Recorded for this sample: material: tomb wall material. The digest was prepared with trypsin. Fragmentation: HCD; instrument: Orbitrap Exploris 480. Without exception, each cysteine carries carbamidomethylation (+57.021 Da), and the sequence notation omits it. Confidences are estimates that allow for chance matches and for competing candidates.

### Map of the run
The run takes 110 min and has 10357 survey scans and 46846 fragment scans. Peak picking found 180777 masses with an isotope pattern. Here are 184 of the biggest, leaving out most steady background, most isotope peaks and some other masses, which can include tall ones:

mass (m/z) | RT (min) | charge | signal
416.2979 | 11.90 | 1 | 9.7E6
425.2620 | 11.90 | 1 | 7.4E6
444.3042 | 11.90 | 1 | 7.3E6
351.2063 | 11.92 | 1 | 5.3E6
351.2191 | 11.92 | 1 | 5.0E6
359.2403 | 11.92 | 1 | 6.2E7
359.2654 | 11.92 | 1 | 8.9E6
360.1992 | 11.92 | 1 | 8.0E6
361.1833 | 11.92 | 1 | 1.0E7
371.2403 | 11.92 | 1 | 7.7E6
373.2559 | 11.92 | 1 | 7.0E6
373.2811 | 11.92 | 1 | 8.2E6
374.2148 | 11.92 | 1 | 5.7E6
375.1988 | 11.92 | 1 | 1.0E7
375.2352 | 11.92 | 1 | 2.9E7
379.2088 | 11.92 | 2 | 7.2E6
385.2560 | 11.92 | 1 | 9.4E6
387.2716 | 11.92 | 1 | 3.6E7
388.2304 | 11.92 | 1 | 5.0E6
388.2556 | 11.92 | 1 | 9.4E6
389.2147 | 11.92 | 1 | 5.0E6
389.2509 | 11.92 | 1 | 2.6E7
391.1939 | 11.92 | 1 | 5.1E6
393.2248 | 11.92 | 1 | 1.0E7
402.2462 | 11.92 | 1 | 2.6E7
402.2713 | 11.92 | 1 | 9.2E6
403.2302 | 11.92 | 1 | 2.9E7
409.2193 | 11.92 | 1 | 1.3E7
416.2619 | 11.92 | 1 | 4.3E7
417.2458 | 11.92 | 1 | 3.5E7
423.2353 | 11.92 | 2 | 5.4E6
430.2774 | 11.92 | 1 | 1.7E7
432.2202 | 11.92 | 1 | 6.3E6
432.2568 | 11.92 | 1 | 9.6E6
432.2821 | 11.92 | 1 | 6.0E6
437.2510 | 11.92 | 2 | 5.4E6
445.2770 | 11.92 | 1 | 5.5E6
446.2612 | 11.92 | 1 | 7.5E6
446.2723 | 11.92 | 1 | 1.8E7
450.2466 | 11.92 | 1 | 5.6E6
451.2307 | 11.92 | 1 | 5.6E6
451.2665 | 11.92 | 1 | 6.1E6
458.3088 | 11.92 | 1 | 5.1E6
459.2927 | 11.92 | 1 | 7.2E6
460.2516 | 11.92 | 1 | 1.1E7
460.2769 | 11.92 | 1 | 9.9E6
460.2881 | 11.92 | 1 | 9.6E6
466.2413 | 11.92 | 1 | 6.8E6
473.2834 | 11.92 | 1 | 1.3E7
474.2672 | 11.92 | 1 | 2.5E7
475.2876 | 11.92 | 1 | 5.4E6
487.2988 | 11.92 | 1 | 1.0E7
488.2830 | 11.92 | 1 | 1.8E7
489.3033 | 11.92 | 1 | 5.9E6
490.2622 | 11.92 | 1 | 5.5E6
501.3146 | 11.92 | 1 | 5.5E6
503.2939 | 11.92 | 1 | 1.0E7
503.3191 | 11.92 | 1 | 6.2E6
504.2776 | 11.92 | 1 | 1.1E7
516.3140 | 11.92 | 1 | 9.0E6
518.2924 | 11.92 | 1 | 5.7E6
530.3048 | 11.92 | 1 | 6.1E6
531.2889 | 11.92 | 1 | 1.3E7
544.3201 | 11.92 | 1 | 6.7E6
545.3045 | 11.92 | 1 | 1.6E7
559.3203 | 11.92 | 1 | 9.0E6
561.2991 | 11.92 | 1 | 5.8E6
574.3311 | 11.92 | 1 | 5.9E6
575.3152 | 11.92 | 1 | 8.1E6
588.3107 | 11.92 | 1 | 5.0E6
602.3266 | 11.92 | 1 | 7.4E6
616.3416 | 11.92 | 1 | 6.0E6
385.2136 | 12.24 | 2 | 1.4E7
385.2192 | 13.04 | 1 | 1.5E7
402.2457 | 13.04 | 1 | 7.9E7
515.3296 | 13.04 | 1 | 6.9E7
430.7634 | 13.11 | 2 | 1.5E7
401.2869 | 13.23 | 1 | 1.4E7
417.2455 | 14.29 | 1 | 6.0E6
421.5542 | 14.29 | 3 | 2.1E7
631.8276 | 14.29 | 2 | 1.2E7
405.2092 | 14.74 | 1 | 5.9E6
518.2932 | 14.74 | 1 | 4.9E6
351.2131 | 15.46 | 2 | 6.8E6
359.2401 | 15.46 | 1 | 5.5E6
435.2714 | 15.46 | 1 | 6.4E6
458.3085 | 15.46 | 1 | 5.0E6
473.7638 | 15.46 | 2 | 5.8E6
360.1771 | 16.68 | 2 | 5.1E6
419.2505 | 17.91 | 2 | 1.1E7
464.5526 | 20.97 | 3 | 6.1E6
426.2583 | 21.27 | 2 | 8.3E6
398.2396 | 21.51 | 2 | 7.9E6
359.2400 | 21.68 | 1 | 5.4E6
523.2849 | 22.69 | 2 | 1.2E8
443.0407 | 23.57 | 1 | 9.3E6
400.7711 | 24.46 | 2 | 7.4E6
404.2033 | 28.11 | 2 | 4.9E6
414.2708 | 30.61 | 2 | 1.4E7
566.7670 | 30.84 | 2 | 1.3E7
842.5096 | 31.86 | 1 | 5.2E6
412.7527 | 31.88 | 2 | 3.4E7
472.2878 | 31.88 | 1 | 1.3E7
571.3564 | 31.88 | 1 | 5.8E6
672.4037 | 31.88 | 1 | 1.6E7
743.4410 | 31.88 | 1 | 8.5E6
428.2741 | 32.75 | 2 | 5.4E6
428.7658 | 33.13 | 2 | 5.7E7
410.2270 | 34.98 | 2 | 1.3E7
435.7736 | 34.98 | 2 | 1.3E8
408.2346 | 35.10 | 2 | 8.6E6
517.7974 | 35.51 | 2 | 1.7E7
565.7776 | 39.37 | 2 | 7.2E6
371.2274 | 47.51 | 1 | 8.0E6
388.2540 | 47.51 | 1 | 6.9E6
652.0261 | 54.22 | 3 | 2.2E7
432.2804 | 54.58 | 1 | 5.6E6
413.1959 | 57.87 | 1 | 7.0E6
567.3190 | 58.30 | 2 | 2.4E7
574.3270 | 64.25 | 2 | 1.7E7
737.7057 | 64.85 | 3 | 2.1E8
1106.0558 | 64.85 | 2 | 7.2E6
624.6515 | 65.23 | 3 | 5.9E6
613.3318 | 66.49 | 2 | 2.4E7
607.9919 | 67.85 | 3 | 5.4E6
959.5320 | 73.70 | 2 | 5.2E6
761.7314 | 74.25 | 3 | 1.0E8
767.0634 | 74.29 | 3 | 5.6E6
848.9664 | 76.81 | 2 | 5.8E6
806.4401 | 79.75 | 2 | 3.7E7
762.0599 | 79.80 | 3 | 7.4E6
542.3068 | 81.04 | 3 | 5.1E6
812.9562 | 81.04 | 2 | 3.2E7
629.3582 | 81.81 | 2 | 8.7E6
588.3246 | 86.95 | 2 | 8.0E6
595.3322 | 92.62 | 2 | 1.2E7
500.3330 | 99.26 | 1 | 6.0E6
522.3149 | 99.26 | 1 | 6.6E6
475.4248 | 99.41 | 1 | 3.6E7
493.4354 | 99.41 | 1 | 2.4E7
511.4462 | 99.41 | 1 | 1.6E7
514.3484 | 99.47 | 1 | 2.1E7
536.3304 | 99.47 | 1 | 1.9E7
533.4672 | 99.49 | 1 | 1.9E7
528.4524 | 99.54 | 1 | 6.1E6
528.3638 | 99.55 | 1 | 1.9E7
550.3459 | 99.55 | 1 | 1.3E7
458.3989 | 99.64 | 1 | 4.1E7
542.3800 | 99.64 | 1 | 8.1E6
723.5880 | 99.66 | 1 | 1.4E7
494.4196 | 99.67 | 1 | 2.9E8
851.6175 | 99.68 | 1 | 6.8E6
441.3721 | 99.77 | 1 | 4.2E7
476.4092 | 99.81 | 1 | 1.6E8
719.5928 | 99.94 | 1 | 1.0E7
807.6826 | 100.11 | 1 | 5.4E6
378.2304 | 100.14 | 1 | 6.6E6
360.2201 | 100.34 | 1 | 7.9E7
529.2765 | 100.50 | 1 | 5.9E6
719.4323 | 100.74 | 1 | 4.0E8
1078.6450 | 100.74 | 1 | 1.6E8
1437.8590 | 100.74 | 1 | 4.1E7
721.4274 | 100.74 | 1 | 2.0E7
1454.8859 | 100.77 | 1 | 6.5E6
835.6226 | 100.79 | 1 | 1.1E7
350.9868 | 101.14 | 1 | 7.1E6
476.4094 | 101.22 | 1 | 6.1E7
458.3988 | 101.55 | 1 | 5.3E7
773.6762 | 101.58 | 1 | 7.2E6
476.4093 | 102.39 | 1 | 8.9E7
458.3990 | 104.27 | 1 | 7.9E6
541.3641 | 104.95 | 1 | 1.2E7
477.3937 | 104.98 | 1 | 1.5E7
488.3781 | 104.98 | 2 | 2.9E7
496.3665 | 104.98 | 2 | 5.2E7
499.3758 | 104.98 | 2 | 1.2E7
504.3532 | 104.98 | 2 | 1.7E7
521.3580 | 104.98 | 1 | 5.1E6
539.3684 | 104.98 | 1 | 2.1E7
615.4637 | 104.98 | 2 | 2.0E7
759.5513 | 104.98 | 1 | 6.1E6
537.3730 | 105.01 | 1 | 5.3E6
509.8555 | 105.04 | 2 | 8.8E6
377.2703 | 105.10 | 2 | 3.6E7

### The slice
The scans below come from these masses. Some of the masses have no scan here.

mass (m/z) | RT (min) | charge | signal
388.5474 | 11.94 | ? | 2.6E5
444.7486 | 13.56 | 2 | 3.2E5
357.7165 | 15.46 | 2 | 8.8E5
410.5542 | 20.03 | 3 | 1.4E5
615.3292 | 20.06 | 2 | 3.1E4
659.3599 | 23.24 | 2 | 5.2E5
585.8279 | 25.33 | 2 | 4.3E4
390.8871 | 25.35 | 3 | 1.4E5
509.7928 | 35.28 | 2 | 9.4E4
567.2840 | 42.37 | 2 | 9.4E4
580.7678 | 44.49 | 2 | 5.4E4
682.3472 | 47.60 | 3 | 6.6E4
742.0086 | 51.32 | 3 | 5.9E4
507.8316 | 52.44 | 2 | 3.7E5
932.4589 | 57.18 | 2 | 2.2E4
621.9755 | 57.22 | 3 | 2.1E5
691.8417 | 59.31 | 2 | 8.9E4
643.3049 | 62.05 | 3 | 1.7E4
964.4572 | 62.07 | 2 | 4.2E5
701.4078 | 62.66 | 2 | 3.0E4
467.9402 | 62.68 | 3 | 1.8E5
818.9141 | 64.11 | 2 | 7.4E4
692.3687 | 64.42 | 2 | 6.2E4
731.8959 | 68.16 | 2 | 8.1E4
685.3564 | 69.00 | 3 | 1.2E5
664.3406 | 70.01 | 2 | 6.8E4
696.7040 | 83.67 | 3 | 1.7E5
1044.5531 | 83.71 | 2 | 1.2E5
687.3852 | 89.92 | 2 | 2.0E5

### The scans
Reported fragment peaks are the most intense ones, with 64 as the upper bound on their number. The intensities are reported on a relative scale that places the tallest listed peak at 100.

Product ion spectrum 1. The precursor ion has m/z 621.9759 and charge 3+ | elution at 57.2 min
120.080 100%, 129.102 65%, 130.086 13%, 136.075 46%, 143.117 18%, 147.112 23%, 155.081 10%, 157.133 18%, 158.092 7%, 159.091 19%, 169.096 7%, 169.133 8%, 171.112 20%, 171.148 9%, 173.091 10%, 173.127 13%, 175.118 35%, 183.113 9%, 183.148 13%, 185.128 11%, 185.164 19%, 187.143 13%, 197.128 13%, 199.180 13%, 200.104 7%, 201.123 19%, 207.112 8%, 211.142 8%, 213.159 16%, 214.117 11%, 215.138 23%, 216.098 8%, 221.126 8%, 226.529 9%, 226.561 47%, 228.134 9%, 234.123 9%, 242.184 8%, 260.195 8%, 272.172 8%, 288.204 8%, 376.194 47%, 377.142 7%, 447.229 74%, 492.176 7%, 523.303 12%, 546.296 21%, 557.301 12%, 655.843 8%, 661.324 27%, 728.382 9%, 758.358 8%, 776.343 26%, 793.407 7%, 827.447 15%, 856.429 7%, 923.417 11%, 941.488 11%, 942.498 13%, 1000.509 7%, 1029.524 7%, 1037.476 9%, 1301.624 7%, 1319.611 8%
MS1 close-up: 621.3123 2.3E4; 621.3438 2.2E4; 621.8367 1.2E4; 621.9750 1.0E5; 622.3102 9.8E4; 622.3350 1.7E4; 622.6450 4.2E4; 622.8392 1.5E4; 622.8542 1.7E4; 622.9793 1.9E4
Ranking:
1. LKELDEVNFDDVAGSGR - 99%
Peak annotations:
ion	m/z
y1	175.118
y4	376.194
y5	447.229
y6	546.296
y7	661.324
y8	776.343
y9	923.417
b2	242.184
b6	728.382
b7	827.447
b8	941.488
y1-NH3	158.092
internal AGS	216.098
internal VAG	228.134
internal NFD	377.142
imm. F	120.080
b8 iso1	942.498

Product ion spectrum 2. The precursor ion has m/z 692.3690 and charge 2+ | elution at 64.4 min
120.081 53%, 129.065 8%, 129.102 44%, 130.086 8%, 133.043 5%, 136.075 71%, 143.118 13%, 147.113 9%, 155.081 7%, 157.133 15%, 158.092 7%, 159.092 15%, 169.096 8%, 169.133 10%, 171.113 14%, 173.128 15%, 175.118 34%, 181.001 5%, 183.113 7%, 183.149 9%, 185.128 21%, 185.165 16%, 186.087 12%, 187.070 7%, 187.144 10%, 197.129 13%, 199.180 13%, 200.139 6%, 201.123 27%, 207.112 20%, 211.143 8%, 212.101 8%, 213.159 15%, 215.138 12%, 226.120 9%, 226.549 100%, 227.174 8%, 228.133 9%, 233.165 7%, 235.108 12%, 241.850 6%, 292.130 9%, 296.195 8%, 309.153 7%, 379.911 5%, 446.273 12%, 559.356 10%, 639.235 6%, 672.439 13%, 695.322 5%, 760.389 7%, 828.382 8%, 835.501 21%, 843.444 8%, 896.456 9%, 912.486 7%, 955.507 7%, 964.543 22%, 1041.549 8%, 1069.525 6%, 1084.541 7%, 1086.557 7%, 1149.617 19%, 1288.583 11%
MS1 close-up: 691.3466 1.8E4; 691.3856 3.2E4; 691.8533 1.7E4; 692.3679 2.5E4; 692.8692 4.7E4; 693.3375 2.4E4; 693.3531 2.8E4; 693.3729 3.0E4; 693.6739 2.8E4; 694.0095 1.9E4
Ranking:
1. YAGQEYLILSAR - 99%
Peak annotations:
ion	m/z
y1	175.118
y4	446.273
y5	559.356
y6	672.439
y7	835.501
y8	964.543
y10	1149.617
b2	235.108
b3	292.130
y1-NH3	158.092
a2	207.112
imm. Y	136.075

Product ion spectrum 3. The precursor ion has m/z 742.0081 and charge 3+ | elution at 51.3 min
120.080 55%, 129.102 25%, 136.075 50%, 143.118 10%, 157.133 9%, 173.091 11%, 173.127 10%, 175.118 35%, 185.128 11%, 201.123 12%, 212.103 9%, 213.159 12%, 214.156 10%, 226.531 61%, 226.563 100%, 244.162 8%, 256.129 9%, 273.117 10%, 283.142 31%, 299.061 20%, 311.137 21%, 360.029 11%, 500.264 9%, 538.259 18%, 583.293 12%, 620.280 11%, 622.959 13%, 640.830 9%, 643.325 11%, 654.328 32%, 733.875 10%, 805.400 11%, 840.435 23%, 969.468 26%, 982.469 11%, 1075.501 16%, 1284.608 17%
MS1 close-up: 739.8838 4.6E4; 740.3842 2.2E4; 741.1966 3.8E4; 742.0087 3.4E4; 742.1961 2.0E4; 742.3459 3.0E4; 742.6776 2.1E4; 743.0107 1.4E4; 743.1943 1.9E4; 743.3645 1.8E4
Ranking:
1. FYAGCQNVDTVESVAAEHAR - 90%
Peak annotations:
ion	m/z
y1	175.118
y5	583.293
y6	654.328
y8	840.435
y9	969.468
y12	1284.608
b2	311.137
a2	283.142
imm. F	120.080
imm. Y	136.075

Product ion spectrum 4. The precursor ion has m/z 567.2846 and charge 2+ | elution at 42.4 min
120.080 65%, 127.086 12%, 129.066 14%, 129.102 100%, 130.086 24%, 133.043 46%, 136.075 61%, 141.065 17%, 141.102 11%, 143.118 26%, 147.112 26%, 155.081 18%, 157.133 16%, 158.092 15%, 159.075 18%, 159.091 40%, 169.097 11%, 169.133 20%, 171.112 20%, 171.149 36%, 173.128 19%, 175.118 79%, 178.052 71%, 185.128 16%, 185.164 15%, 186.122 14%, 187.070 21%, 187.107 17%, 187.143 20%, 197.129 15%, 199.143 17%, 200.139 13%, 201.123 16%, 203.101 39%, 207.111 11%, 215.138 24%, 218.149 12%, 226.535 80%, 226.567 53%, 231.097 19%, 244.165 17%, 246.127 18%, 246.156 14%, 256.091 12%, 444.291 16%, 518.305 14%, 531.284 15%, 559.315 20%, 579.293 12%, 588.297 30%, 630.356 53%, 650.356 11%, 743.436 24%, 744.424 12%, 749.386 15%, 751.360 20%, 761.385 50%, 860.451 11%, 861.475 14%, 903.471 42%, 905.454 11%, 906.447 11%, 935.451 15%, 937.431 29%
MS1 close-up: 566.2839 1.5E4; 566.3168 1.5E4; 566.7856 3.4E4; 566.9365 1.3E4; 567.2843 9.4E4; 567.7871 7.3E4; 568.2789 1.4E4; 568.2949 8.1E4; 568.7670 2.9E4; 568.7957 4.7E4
Ranking:
1. TECLADVVAR - 99%
Peak annotations:
ion	m/z
y1	175.118
y2	246.156
y4	444.291
y5	559.315
y6	630.356
y7	743.436
y8	903.471
b2	231.097
y1-NH3	158.092
a2	203.101
imm. C(cam)	133.043

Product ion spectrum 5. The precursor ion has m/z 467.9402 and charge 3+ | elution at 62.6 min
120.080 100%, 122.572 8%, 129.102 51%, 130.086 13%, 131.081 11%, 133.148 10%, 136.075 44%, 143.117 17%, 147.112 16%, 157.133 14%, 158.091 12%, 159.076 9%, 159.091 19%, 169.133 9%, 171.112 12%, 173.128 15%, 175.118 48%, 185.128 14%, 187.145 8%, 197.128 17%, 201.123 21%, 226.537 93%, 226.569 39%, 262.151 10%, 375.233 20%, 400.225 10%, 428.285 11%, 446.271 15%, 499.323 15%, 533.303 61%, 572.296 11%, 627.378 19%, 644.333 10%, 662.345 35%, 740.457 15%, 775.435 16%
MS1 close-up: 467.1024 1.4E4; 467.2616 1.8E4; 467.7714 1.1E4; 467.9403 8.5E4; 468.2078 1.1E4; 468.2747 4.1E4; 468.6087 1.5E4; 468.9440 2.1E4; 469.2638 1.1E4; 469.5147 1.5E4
Ranking:
1. KVSLAQLESALSR - 99%
Peak annotations:
ion	m/z
y1	175.118
y2	262.151
y3	375.233
y4	446.271
y5	533.303
y6	662.345
y7	775.435
b4	428.285
b5	499.323
b6	627.378
b7	740.457
y1-NH3	158.091
y2-H2O++	122.572
y6-H2O	644.333

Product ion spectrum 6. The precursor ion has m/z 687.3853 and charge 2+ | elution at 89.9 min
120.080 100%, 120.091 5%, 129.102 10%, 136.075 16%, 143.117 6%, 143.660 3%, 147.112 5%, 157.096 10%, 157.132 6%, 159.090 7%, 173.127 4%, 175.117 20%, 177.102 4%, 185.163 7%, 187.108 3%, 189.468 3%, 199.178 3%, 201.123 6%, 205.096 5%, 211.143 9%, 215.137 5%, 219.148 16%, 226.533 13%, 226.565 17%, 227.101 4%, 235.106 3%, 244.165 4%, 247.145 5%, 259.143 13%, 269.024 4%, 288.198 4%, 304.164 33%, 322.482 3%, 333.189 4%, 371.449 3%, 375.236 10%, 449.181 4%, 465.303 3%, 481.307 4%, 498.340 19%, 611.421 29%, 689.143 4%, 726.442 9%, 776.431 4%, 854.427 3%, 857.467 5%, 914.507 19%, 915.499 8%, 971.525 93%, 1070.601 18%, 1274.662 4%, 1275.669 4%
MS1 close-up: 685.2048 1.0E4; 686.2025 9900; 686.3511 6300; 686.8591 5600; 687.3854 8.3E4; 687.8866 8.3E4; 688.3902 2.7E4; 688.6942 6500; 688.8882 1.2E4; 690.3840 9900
Ranking:
1. VGFVGGMDIPLIR - 99%
Peak annotations:
ion	m/z
y1	175.117
y2	288.198
y4	498.340
y5	611.421
y6	726.442
y8	914.507
y9	971.525
y10	1070.601
b2	157.096
b3	304.164
y4-NH3	481.307
a2	129.102
internal GF-CO	177.102
internal GF	205.096
internal IP	211.143
imm. F	120.080

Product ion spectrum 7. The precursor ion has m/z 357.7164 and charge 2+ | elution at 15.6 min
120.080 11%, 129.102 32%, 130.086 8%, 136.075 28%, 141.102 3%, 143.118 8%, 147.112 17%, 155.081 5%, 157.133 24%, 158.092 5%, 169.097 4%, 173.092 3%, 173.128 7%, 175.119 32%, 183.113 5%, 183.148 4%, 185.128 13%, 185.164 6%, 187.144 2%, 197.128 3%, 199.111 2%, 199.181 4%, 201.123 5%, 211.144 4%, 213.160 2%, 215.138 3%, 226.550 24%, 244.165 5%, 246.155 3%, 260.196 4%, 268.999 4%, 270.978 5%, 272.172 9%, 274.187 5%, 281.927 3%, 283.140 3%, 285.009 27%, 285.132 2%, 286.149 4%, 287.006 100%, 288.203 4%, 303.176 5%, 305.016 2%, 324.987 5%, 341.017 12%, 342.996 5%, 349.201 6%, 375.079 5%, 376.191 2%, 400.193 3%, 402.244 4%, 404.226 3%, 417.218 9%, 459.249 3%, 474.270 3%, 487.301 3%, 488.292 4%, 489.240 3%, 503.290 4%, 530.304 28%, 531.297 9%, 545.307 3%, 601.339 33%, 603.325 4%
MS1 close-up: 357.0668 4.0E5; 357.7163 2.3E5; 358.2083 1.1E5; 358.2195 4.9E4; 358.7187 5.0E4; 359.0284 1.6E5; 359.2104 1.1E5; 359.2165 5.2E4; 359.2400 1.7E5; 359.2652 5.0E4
Ranking:
1. LALGNAR - 65%
2. LANLGAR - 5%
Different peptides fit this precursor.
Peak annotations, assuming the first:
ion	m/z
y1	175.119
y2	246.155
y4	417.218
y5	530.304
y6	601.339
b2	185.128
y1-NH3	158.092
y4-NH3	400.193
a2	157.133
precursor-NH3++	349.201

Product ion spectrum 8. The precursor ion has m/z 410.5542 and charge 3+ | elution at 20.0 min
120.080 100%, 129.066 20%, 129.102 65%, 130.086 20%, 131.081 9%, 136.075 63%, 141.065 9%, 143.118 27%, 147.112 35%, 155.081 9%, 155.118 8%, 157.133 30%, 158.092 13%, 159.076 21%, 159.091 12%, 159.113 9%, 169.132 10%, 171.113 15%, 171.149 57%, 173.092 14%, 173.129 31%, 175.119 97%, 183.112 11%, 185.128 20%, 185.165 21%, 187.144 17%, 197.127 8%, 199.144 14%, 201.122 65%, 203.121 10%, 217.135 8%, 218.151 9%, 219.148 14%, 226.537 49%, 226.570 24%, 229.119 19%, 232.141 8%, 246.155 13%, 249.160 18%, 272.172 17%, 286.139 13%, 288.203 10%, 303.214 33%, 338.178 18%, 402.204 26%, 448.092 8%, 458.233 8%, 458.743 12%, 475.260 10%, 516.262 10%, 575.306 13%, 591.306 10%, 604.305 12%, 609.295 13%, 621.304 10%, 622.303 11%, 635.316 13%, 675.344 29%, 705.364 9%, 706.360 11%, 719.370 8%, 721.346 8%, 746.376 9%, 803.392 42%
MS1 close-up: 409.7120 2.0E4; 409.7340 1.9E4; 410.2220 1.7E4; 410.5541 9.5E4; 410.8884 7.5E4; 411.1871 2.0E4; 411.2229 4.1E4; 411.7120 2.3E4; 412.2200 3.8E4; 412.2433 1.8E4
Ranking:
1. VVDLGAAEGDKR - 99%
Peak annotations:
ion	m/z
y1	175.119
y2	303.214
y4	475.260
y5	604.305
y6	675.344
y6++	338.178
y7	746.376
y8	803.392
y8++	402.204
y9++	458.743
y10++	516.262
b2	199.144
y1-NH3	158.092
y4-NH3	458.233
a2	171.149
internal DLG	286.139

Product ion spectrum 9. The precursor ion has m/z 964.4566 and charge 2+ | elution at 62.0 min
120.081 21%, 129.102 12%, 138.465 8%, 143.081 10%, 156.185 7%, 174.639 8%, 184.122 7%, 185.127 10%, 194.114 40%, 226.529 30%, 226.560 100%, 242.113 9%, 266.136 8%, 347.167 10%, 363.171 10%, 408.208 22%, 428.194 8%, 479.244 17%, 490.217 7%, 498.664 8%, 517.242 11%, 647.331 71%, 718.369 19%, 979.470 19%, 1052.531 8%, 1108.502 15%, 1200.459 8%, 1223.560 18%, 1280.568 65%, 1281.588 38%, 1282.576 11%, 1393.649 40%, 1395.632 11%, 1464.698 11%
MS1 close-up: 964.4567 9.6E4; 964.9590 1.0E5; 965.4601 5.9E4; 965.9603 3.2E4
Ranking:
1. AGFSTALGDEGGFAPAASSSK - 99%
Peak annotations:
ion	m/z
y4	408.208
y5	479.244
y7	647.331
y8	718.369
y11	979.470
y13	1223.560
y14	1280.568
y15	1393.649
y16	1464.698
b4	363.171
b14	1281.588
y1-H2O	129.102
b6-H2O	517.242
internal AA	143.081
internal AL	185.127
imm. F	120.081

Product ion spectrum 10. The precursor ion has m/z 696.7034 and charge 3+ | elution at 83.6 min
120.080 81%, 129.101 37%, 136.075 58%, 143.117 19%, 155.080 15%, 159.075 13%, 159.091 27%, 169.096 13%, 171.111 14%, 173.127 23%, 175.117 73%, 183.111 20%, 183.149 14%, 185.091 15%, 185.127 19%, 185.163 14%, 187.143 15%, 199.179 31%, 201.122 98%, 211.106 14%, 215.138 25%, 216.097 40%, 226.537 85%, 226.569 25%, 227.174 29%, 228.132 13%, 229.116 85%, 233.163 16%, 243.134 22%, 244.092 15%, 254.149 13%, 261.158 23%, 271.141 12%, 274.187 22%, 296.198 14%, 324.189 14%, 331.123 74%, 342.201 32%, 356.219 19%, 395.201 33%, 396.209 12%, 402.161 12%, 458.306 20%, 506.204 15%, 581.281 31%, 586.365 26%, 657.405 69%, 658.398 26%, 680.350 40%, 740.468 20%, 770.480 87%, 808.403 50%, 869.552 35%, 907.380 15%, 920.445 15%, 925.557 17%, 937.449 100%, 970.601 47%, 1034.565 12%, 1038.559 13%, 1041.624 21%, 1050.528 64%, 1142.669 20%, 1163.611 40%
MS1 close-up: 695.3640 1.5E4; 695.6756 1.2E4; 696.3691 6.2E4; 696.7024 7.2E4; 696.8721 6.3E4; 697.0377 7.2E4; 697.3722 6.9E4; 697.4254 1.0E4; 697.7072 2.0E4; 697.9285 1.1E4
Ranking:
1. TNDIAGDGTTTATVLAQALVR - 50%
2. TNDIAGDGTTTATVLAQAIVR - 50%
I/L variants: identical fragment masses.
Peak annotations, assuming the first:
ion	m/z
y1	175.117
y2	274.187
y4	458.306
y5	586.365
y6	657.405
y7	770.480
y8	869.552
y9	970.601
y10	1041.624
y11	1142.669
b2	216.097
b3	331.123
internal AGD	244.092
internal AQA	271.141
Probably co-isolated: EVLLEQVWGYR, charge 2, m/z 696.37; its peaks: b2 229.116, b3 342.201, y3 395.201, y4 581.281, y5 680.350, y6 808.403, y7 937.449, y8 1050.528, y9 1163.611

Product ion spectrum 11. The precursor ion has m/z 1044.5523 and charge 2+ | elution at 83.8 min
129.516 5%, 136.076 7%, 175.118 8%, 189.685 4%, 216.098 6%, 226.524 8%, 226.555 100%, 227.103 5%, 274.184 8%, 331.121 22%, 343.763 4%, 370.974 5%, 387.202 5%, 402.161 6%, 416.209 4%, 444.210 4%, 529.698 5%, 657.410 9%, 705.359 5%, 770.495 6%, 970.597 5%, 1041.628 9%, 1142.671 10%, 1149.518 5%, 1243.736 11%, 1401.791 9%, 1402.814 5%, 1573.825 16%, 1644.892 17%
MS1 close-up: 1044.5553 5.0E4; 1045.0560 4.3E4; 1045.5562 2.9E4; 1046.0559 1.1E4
Ranking:
1. TNDIAGDGTTTATVLAQALVR - 50%
2. TNDIAGDGTTTATVLAQAIVR - 50%
I/L variants: identical fragment masses.
Peak annotations, assuming the first:
ion	m/z
y1	175.118
y2	274.184
y6	657.410
y7	770.495
y9	970.597
y10	1041.628
y11	1142.671
y12	1243.736
y14	1401.791
y16	1573.825
y17	1644.892
b2	216.098
b3	331.121
b4	444.210
a4	416.209

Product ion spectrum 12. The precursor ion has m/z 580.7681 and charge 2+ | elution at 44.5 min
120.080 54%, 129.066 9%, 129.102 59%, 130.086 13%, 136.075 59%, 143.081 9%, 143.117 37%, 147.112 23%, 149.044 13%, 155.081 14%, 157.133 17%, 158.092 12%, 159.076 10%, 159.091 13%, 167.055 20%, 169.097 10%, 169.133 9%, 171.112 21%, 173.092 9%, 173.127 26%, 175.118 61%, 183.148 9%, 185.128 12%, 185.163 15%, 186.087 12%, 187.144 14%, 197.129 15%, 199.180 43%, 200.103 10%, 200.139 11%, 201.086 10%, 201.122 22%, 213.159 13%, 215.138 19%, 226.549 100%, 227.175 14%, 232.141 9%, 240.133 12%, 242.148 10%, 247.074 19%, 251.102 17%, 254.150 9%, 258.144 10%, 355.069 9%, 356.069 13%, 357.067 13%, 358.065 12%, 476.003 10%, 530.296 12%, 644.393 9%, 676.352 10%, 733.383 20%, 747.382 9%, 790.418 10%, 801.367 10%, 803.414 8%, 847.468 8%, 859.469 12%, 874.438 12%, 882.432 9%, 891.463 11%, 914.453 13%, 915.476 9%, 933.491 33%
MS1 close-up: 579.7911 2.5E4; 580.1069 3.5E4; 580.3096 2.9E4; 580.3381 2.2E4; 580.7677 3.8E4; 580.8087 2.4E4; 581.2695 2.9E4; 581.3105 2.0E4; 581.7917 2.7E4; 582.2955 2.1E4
Ranking:
1. MDLYEYQAK - 90%
Peak annotations:
ion	m/z
y1	147.112
y6	801.367
y7	914.453
b2	247.074
y1-H2O	129.102
y1-NH3	130.086
y2-H2O	200.139
y2-NH3	201.122
imm. Y	136.075

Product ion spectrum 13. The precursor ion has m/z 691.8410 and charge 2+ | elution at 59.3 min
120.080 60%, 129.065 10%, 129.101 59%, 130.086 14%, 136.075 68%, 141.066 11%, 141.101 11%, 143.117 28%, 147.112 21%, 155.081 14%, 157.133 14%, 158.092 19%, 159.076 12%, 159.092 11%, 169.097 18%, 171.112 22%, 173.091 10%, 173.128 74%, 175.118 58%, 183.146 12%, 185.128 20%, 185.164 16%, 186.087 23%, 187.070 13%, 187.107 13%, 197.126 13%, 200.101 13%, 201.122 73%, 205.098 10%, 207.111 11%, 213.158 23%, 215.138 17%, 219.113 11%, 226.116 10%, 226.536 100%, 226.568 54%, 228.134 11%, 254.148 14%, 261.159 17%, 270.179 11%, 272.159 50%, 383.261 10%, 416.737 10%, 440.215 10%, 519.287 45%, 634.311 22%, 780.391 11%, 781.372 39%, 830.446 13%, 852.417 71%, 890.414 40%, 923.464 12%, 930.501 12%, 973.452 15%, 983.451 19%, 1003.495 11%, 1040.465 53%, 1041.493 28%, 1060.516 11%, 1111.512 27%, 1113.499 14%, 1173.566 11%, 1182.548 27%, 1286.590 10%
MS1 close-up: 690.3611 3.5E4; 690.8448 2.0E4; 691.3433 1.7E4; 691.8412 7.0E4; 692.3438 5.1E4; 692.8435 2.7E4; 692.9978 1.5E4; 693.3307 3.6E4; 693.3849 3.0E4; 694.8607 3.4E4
Ranking:
1. SLAAGMAFDGSSIR - 99%
Peak annotations:
ion	m/z
y1	175.118
y5	519.287
y6	634.311
y7	781.372
y8	852.417
y9	983.451
y11	1111.512
y12	1182.548
b2	201.122
b3	272.159
y1-NH3	158.092
b3-H2O	254.148
a2	173.128
internal AG	129.065
internal LA-CO	157.133
internal LA	185.128
internal AAG	200.101
internal AF	219.113
imm. F	120.080

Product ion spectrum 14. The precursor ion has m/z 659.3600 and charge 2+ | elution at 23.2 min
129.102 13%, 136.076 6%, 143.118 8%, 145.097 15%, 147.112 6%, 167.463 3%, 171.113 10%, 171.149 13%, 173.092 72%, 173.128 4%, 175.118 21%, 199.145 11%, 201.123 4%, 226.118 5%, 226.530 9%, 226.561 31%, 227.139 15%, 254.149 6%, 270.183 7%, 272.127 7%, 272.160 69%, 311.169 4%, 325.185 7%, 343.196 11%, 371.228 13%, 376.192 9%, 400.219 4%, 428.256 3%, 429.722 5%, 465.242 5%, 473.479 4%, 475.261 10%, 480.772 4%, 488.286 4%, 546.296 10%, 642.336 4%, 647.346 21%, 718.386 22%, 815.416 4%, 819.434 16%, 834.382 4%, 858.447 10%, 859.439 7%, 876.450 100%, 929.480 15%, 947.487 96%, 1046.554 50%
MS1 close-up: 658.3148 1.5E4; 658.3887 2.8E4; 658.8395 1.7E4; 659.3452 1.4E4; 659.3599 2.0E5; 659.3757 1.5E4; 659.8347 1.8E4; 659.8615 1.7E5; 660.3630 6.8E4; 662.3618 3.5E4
Ranking:
1. TAVVAGTATAVSNR - 99%
Peak annotations:
ion	m/z
y1	175.118
y3	376.192
y4	475.261
y5	546.296
y6	647.346
y7	718.386
y8	819.434
y9	876.450
y10	947.487
y11	1046.554
b2	173.092
b3	272.160
b4	371.228
y9-H2O	858.447
y9-H2O++	429.722
y10-H2O	929.480
y10-H2O++	465.242
b3-H2O	254.149
a2	145.097
internal AV-CO	143.118
internal AV	171.113
internal VV-CO	171.149
internal VV	199.145
internal AVV	270.183
internal ATAV	343.196

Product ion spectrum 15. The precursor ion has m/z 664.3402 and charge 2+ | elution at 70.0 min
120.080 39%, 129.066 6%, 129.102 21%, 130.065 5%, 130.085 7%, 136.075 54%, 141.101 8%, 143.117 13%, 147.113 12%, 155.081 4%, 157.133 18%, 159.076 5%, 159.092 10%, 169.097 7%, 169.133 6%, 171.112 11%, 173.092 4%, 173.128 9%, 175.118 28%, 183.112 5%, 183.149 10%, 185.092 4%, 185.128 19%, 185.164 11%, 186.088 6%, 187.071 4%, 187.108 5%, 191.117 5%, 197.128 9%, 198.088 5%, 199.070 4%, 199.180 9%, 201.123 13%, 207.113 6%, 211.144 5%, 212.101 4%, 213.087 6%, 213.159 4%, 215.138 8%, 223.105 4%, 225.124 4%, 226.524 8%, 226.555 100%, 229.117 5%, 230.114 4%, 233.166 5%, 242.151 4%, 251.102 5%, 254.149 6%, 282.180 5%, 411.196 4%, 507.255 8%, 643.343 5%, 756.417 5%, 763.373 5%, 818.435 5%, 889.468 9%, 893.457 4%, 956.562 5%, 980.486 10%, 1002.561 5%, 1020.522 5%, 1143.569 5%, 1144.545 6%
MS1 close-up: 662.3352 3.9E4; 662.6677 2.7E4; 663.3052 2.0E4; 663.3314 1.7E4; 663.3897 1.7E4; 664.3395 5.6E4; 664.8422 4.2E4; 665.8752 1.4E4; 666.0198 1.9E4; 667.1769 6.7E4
Ranking:
1. LAYSSWLTMQK - 99%
Peak annotations:
ion	m/z
y1	147.113
y4	507.255
y7	893.457
y8	980.486
b2	185.128
y1-H2O	129.102
y1-NH3	130.085
a2	157.133
imm. Y	136.075
imm. W	159.092

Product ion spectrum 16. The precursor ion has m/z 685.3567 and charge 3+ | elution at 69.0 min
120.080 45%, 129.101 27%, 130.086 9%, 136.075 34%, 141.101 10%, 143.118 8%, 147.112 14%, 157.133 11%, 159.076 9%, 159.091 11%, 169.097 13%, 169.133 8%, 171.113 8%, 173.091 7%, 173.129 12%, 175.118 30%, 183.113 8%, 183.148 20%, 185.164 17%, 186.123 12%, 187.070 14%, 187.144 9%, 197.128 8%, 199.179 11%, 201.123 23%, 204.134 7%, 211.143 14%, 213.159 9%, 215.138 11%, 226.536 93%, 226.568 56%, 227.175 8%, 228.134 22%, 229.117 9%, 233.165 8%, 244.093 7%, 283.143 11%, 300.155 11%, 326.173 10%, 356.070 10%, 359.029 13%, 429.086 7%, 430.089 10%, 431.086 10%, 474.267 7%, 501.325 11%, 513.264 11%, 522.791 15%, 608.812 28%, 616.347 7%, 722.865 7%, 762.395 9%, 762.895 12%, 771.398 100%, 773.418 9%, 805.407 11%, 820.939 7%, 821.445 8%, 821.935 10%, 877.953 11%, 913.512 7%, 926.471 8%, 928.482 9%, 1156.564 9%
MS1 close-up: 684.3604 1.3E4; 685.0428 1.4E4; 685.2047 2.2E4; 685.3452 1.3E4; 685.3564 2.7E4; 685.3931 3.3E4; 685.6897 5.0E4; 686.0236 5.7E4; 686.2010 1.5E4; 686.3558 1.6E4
Ranking:
1. ADLNVPLDGDVITDDGRIR - 99%
Peak annotations:
ion	m/z
y1	175.118
y4	501.325
y5	616.347
y9++	522.791
y11++	608.812
y13++	722.865
y14++	771.398
y15++	820.939
y16++	877.953
b2	187.070
b3	300.155
b5	513.264
y8-NH3	928.482
y14-H2O++	762.395
y14-NH3++	762.895
a2	159.076
y15++ iso1	821.445

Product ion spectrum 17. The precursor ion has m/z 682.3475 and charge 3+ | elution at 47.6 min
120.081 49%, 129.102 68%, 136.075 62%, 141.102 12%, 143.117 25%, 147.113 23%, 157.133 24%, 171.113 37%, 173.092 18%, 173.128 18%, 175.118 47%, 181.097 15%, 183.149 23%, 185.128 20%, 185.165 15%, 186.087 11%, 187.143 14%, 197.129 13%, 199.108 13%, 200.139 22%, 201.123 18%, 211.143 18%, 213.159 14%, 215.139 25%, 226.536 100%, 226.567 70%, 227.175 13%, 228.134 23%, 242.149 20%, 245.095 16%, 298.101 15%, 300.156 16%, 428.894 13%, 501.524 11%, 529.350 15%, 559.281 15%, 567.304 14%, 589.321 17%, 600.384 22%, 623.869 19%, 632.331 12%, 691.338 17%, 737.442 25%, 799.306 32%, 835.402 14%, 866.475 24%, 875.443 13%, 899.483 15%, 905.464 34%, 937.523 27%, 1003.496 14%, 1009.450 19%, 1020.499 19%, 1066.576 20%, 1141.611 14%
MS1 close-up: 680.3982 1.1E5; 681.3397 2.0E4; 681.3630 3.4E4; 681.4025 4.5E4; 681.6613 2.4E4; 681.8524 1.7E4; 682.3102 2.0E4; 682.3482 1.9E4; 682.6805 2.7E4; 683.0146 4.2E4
Ranking:
1. HCDVATDPLVAEHAALVAR - 99%
Peak annotations:
ion	m/z
y1	175.118
y5	529.350
y6	600.384
y7	737.442
y8	866.475
y9	937.523
y12++	623.869
b2	298.101
b7	799.306
b9	1009.450

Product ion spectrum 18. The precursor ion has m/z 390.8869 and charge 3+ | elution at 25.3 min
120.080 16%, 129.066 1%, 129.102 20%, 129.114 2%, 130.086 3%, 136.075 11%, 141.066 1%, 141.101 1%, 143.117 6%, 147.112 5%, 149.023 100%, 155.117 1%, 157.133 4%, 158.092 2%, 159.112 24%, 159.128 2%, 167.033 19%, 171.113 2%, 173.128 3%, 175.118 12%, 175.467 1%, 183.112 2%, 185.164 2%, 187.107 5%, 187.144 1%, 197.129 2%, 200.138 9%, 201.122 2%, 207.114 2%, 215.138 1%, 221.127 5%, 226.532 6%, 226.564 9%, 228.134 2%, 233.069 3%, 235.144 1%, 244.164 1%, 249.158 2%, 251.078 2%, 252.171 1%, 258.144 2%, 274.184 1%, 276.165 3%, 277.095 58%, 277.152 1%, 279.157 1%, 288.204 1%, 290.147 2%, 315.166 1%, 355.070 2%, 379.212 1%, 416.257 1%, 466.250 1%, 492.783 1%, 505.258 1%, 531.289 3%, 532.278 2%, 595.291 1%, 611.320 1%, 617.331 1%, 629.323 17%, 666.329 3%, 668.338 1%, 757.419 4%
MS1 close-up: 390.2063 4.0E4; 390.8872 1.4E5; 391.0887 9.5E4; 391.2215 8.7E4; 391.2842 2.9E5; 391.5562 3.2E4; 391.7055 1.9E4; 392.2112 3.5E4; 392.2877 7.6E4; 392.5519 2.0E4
Ranking:
1. SVNIKPLEDR - 99%
Peak annotations:
ion	m/z
y1	175.118
y2	290.147
y4	532.278
y5	629.323
y5++	315.166
y6	757.419
y6++	379.212
y8++	492.783
b2	187.107
y1-NH3	158.092
y5-H2O	611.320
a2	159.112
imm. R	129.114

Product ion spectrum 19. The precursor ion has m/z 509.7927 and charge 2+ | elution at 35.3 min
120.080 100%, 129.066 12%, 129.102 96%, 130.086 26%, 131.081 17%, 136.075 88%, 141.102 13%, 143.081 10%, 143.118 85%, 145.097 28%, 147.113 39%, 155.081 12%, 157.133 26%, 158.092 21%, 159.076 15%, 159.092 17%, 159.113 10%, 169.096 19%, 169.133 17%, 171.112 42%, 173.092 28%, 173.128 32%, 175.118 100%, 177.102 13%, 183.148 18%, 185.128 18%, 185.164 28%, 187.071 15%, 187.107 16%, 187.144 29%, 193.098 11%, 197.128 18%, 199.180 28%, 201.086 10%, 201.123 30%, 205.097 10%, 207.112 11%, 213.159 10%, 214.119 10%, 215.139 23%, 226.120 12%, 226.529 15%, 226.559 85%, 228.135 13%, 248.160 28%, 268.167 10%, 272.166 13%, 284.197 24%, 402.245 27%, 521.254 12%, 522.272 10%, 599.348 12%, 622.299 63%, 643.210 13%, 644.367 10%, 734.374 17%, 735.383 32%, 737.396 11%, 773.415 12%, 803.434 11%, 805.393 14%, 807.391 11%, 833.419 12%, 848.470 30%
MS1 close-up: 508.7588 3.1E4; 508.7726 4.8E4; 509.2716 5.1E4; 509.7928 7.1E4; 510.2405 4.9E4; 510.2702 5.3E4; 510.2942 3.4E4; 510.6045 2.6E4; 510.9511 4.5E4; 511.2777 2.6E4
Ranking:
1. GILLTASDTK - 99%
Peak annotations:
ion	m/z
y1	147.113
y2	248.160
y5	521.254
y6	622.299
y7	735.383
y8	848.470
b2	171.112
b3	284.197
y1-H2O	129.102
y1-NH3	130.086
a2	143.118

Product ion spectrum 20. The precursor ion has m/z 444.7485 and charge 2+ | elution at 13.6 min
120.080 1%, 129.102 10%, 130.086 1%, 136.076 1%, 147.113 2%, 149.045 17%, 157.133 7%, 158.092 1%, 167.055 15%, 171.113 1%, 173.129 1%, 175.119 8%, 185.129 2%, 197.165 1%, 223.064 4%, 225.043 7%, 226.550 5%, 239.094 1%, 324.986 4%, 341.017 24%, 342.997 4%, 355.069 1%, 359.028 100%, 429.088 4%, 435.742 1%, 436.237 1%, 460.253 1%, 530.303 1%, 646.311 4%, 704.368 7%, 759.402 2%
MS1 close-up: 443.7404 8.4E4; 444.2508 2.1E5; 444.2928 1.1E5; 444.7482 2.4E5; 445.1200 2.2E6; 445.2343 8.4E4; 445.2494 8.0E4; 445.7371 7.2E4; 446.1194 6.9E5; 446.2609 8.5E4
Ranking:
1. KIADVADR via the M+1 peak - 75%
Peak annotations:
ion	m/z
y1	175.119
y4	460.253
y6	646.311
y7	759.402
y1-NH3	158.092
precursor-NH3++	435.742

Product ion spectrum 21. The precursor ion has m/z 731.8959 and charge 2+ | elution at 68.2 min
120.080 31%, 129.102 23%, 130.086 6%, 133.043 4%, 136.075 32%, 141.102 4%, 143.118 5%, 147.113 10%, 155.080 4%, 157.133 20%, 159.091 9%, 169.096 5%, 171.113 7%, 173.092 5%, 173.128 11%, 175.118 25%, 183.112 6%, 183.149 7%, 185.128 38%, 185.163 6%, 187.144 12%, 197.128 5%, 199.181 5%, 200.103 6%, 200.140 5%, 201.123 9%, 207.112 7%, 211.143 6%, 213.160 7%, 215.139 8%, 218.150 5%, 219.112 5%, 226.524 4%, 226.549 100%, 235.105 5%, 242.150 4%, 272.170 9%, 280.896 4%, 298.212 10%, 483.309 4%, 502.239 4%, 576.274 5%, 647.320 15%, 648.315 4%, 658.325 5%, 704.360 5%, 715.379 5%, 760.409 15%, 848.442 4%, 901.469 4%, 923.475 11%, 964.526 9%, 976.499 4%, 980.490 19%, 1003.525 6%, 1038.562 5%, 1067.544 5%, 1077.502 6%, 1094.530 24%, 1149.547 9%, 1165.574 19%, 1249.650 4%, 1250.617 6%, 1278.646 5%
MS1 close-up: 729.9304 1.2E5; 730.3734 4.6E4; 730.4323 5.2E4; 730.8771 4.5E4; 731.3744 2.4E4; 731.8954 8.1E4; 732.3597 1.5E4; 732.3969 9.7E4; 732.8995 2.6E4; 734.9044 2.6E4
Ranking:
1. IALANGYIANTWR - 99%
Peak annotations:
ion	m/z
y1	175.118
y5	647.320
y6	760.409
y7	923.475
y8	980.490
y9	1094.530
y10	1165.574
y11	1278.646
b2	185.128
b3	298.212
y9-NH3	1077.502
a2	157.133
imm. Y	136.075
imm. W	159.091

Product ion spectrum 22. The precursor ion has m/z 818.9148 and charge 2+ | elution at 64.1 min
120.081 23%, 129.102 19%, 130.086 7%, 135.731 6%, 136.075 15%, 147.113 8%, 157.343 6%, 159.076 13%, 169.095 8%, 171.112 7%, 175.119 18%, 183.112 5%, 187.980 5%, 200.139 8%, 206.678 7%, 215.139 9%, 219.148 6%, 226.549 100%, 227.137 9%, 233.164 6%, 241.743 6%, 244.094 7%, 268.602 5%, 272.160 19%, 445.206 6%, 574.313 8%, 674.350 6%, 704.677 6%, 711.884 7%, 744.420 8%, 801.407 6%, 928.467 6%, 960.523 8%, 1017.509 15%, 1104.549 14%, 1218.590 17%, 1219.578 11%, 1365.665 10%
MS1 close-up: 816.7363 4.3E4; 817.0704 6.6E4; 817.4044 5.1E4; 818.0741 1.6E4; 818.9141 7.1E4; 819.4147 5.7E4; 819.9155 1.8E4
Ranking:
1. SALFNSGSEAVE(me)NAVK - 85%
Peak annotations:
ion	m/z
y1	147.113
y5	574.313
y7	744.420
y10	1017.509
y11	1104.549
y12	1218.590
y13	1365.665
b2	159.076
b3	272.160
y1-H2O	129.102
y1-NH3	130.086
imm. F	120.081

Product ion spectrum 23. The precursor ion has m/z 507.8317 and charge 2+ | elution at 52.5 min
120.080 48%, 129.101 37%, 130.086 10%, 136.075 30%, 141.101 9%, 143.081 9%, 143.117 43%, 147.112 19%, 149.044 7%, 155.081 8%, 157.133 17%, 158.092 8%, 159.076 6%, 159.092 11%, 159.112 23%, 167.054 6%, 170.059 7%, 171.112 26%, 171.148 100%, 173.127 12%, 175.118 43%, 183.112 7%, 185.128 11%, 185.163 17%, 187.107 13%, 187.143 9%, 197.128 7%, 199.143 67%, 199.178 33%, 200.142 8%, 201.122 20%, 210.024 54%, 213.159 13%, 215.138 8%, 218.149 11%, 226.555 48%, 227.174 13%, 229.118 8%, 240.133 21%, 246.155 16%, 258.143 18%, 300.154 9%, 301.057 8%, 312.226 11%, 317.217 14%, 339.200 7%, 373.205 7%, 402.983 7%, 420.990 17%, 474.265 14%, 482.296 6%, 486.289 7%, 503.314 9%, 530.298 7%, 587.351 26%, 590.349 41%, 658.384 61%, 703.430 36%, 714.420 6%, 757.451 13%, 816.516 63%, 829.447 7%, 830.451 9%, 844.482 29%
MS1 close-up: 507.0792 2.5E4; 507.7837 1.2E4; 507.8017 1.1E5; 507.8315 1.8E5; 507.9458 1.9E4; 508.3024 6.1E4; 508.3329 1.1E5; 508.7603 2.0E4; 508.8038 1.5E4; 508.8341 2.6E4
Ranking:
1. VVLISSVVAK - 99%
Peak annotations:
ion	m/z
y1	147.112
y2	218.149
y3	317.217
y5	503.314
y6	590.349
y7	703.430
y8	816.516
b2	199.143
b3	312.226
y1-H2O	129.101
y1-NH3	130.086
y2-NH3	201.122
y5-NH3	486.289
a2	171.148
internal SSVV	373.205

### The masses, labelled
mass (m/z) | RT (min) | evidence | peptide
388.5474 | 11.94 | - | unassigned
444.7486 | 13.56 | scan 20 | KIADVADR via the M+1 peak (uncertain)
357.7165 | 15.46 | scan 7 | LALGNAR (uncertain)
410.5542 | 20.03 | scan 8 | VVDLGAAEGDKR
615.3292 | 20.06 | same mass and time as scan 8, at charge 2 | VVDLGAAEGDKR
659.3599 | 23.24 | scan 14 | TAVVAGTATAVSNR
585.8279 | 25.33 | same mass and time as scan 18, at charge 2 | SVNIKPLEDR
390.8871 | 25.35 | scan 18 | SVNIKPLEDR
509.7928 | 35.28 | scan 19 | GILLTASDTK
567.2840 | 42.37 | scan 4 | TECLADVVAR
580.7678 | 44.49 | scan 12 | MDLYEYQAK
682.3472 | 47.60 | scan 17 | HCDVATDPLVAEHAALVAR
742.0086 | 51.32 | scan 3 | FYAGCQNVDTVESVAAEHAR
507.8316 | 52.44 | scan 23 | VVLISSVVAK
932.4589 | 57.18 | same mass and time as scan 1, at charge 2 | LKELDEVNFDDVAGSGR
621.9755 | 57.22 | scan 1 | LKELDEVNFDDVAGSGR
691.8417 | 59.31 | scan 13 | SLAAGMAFDGSSIR
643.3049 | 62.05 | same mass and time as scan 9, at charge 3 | AGFSTALGDEGGFAPAASSSK
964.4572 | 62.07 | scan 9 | AGFSTALGDEGGFAPAASSSK
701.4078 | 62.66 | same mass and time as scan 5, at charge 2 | KVSLAQLESALSR
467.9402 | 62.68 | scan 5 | KVSLAQLESALSR
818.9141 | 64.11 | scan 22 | SALFNSGSEAVE(me)NAVK
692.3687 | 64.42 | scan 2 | YAGQEYLILSAR
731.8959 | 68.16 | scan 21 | IALANGYIANTWR
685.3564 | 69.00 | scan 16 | ADLNVPLDGDVITDDGRIR
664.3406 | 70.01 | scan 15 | LAYSSWLTMQK
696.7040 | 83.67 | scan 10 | TNDIAGDGTTTATVLAQALVR (I or L uncertain)
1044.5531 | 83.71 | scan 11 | TNDIAGDGTTTATVLAQALVR (I or L uncertain)
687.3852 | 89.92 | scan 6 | VGFVGGMDIPLIR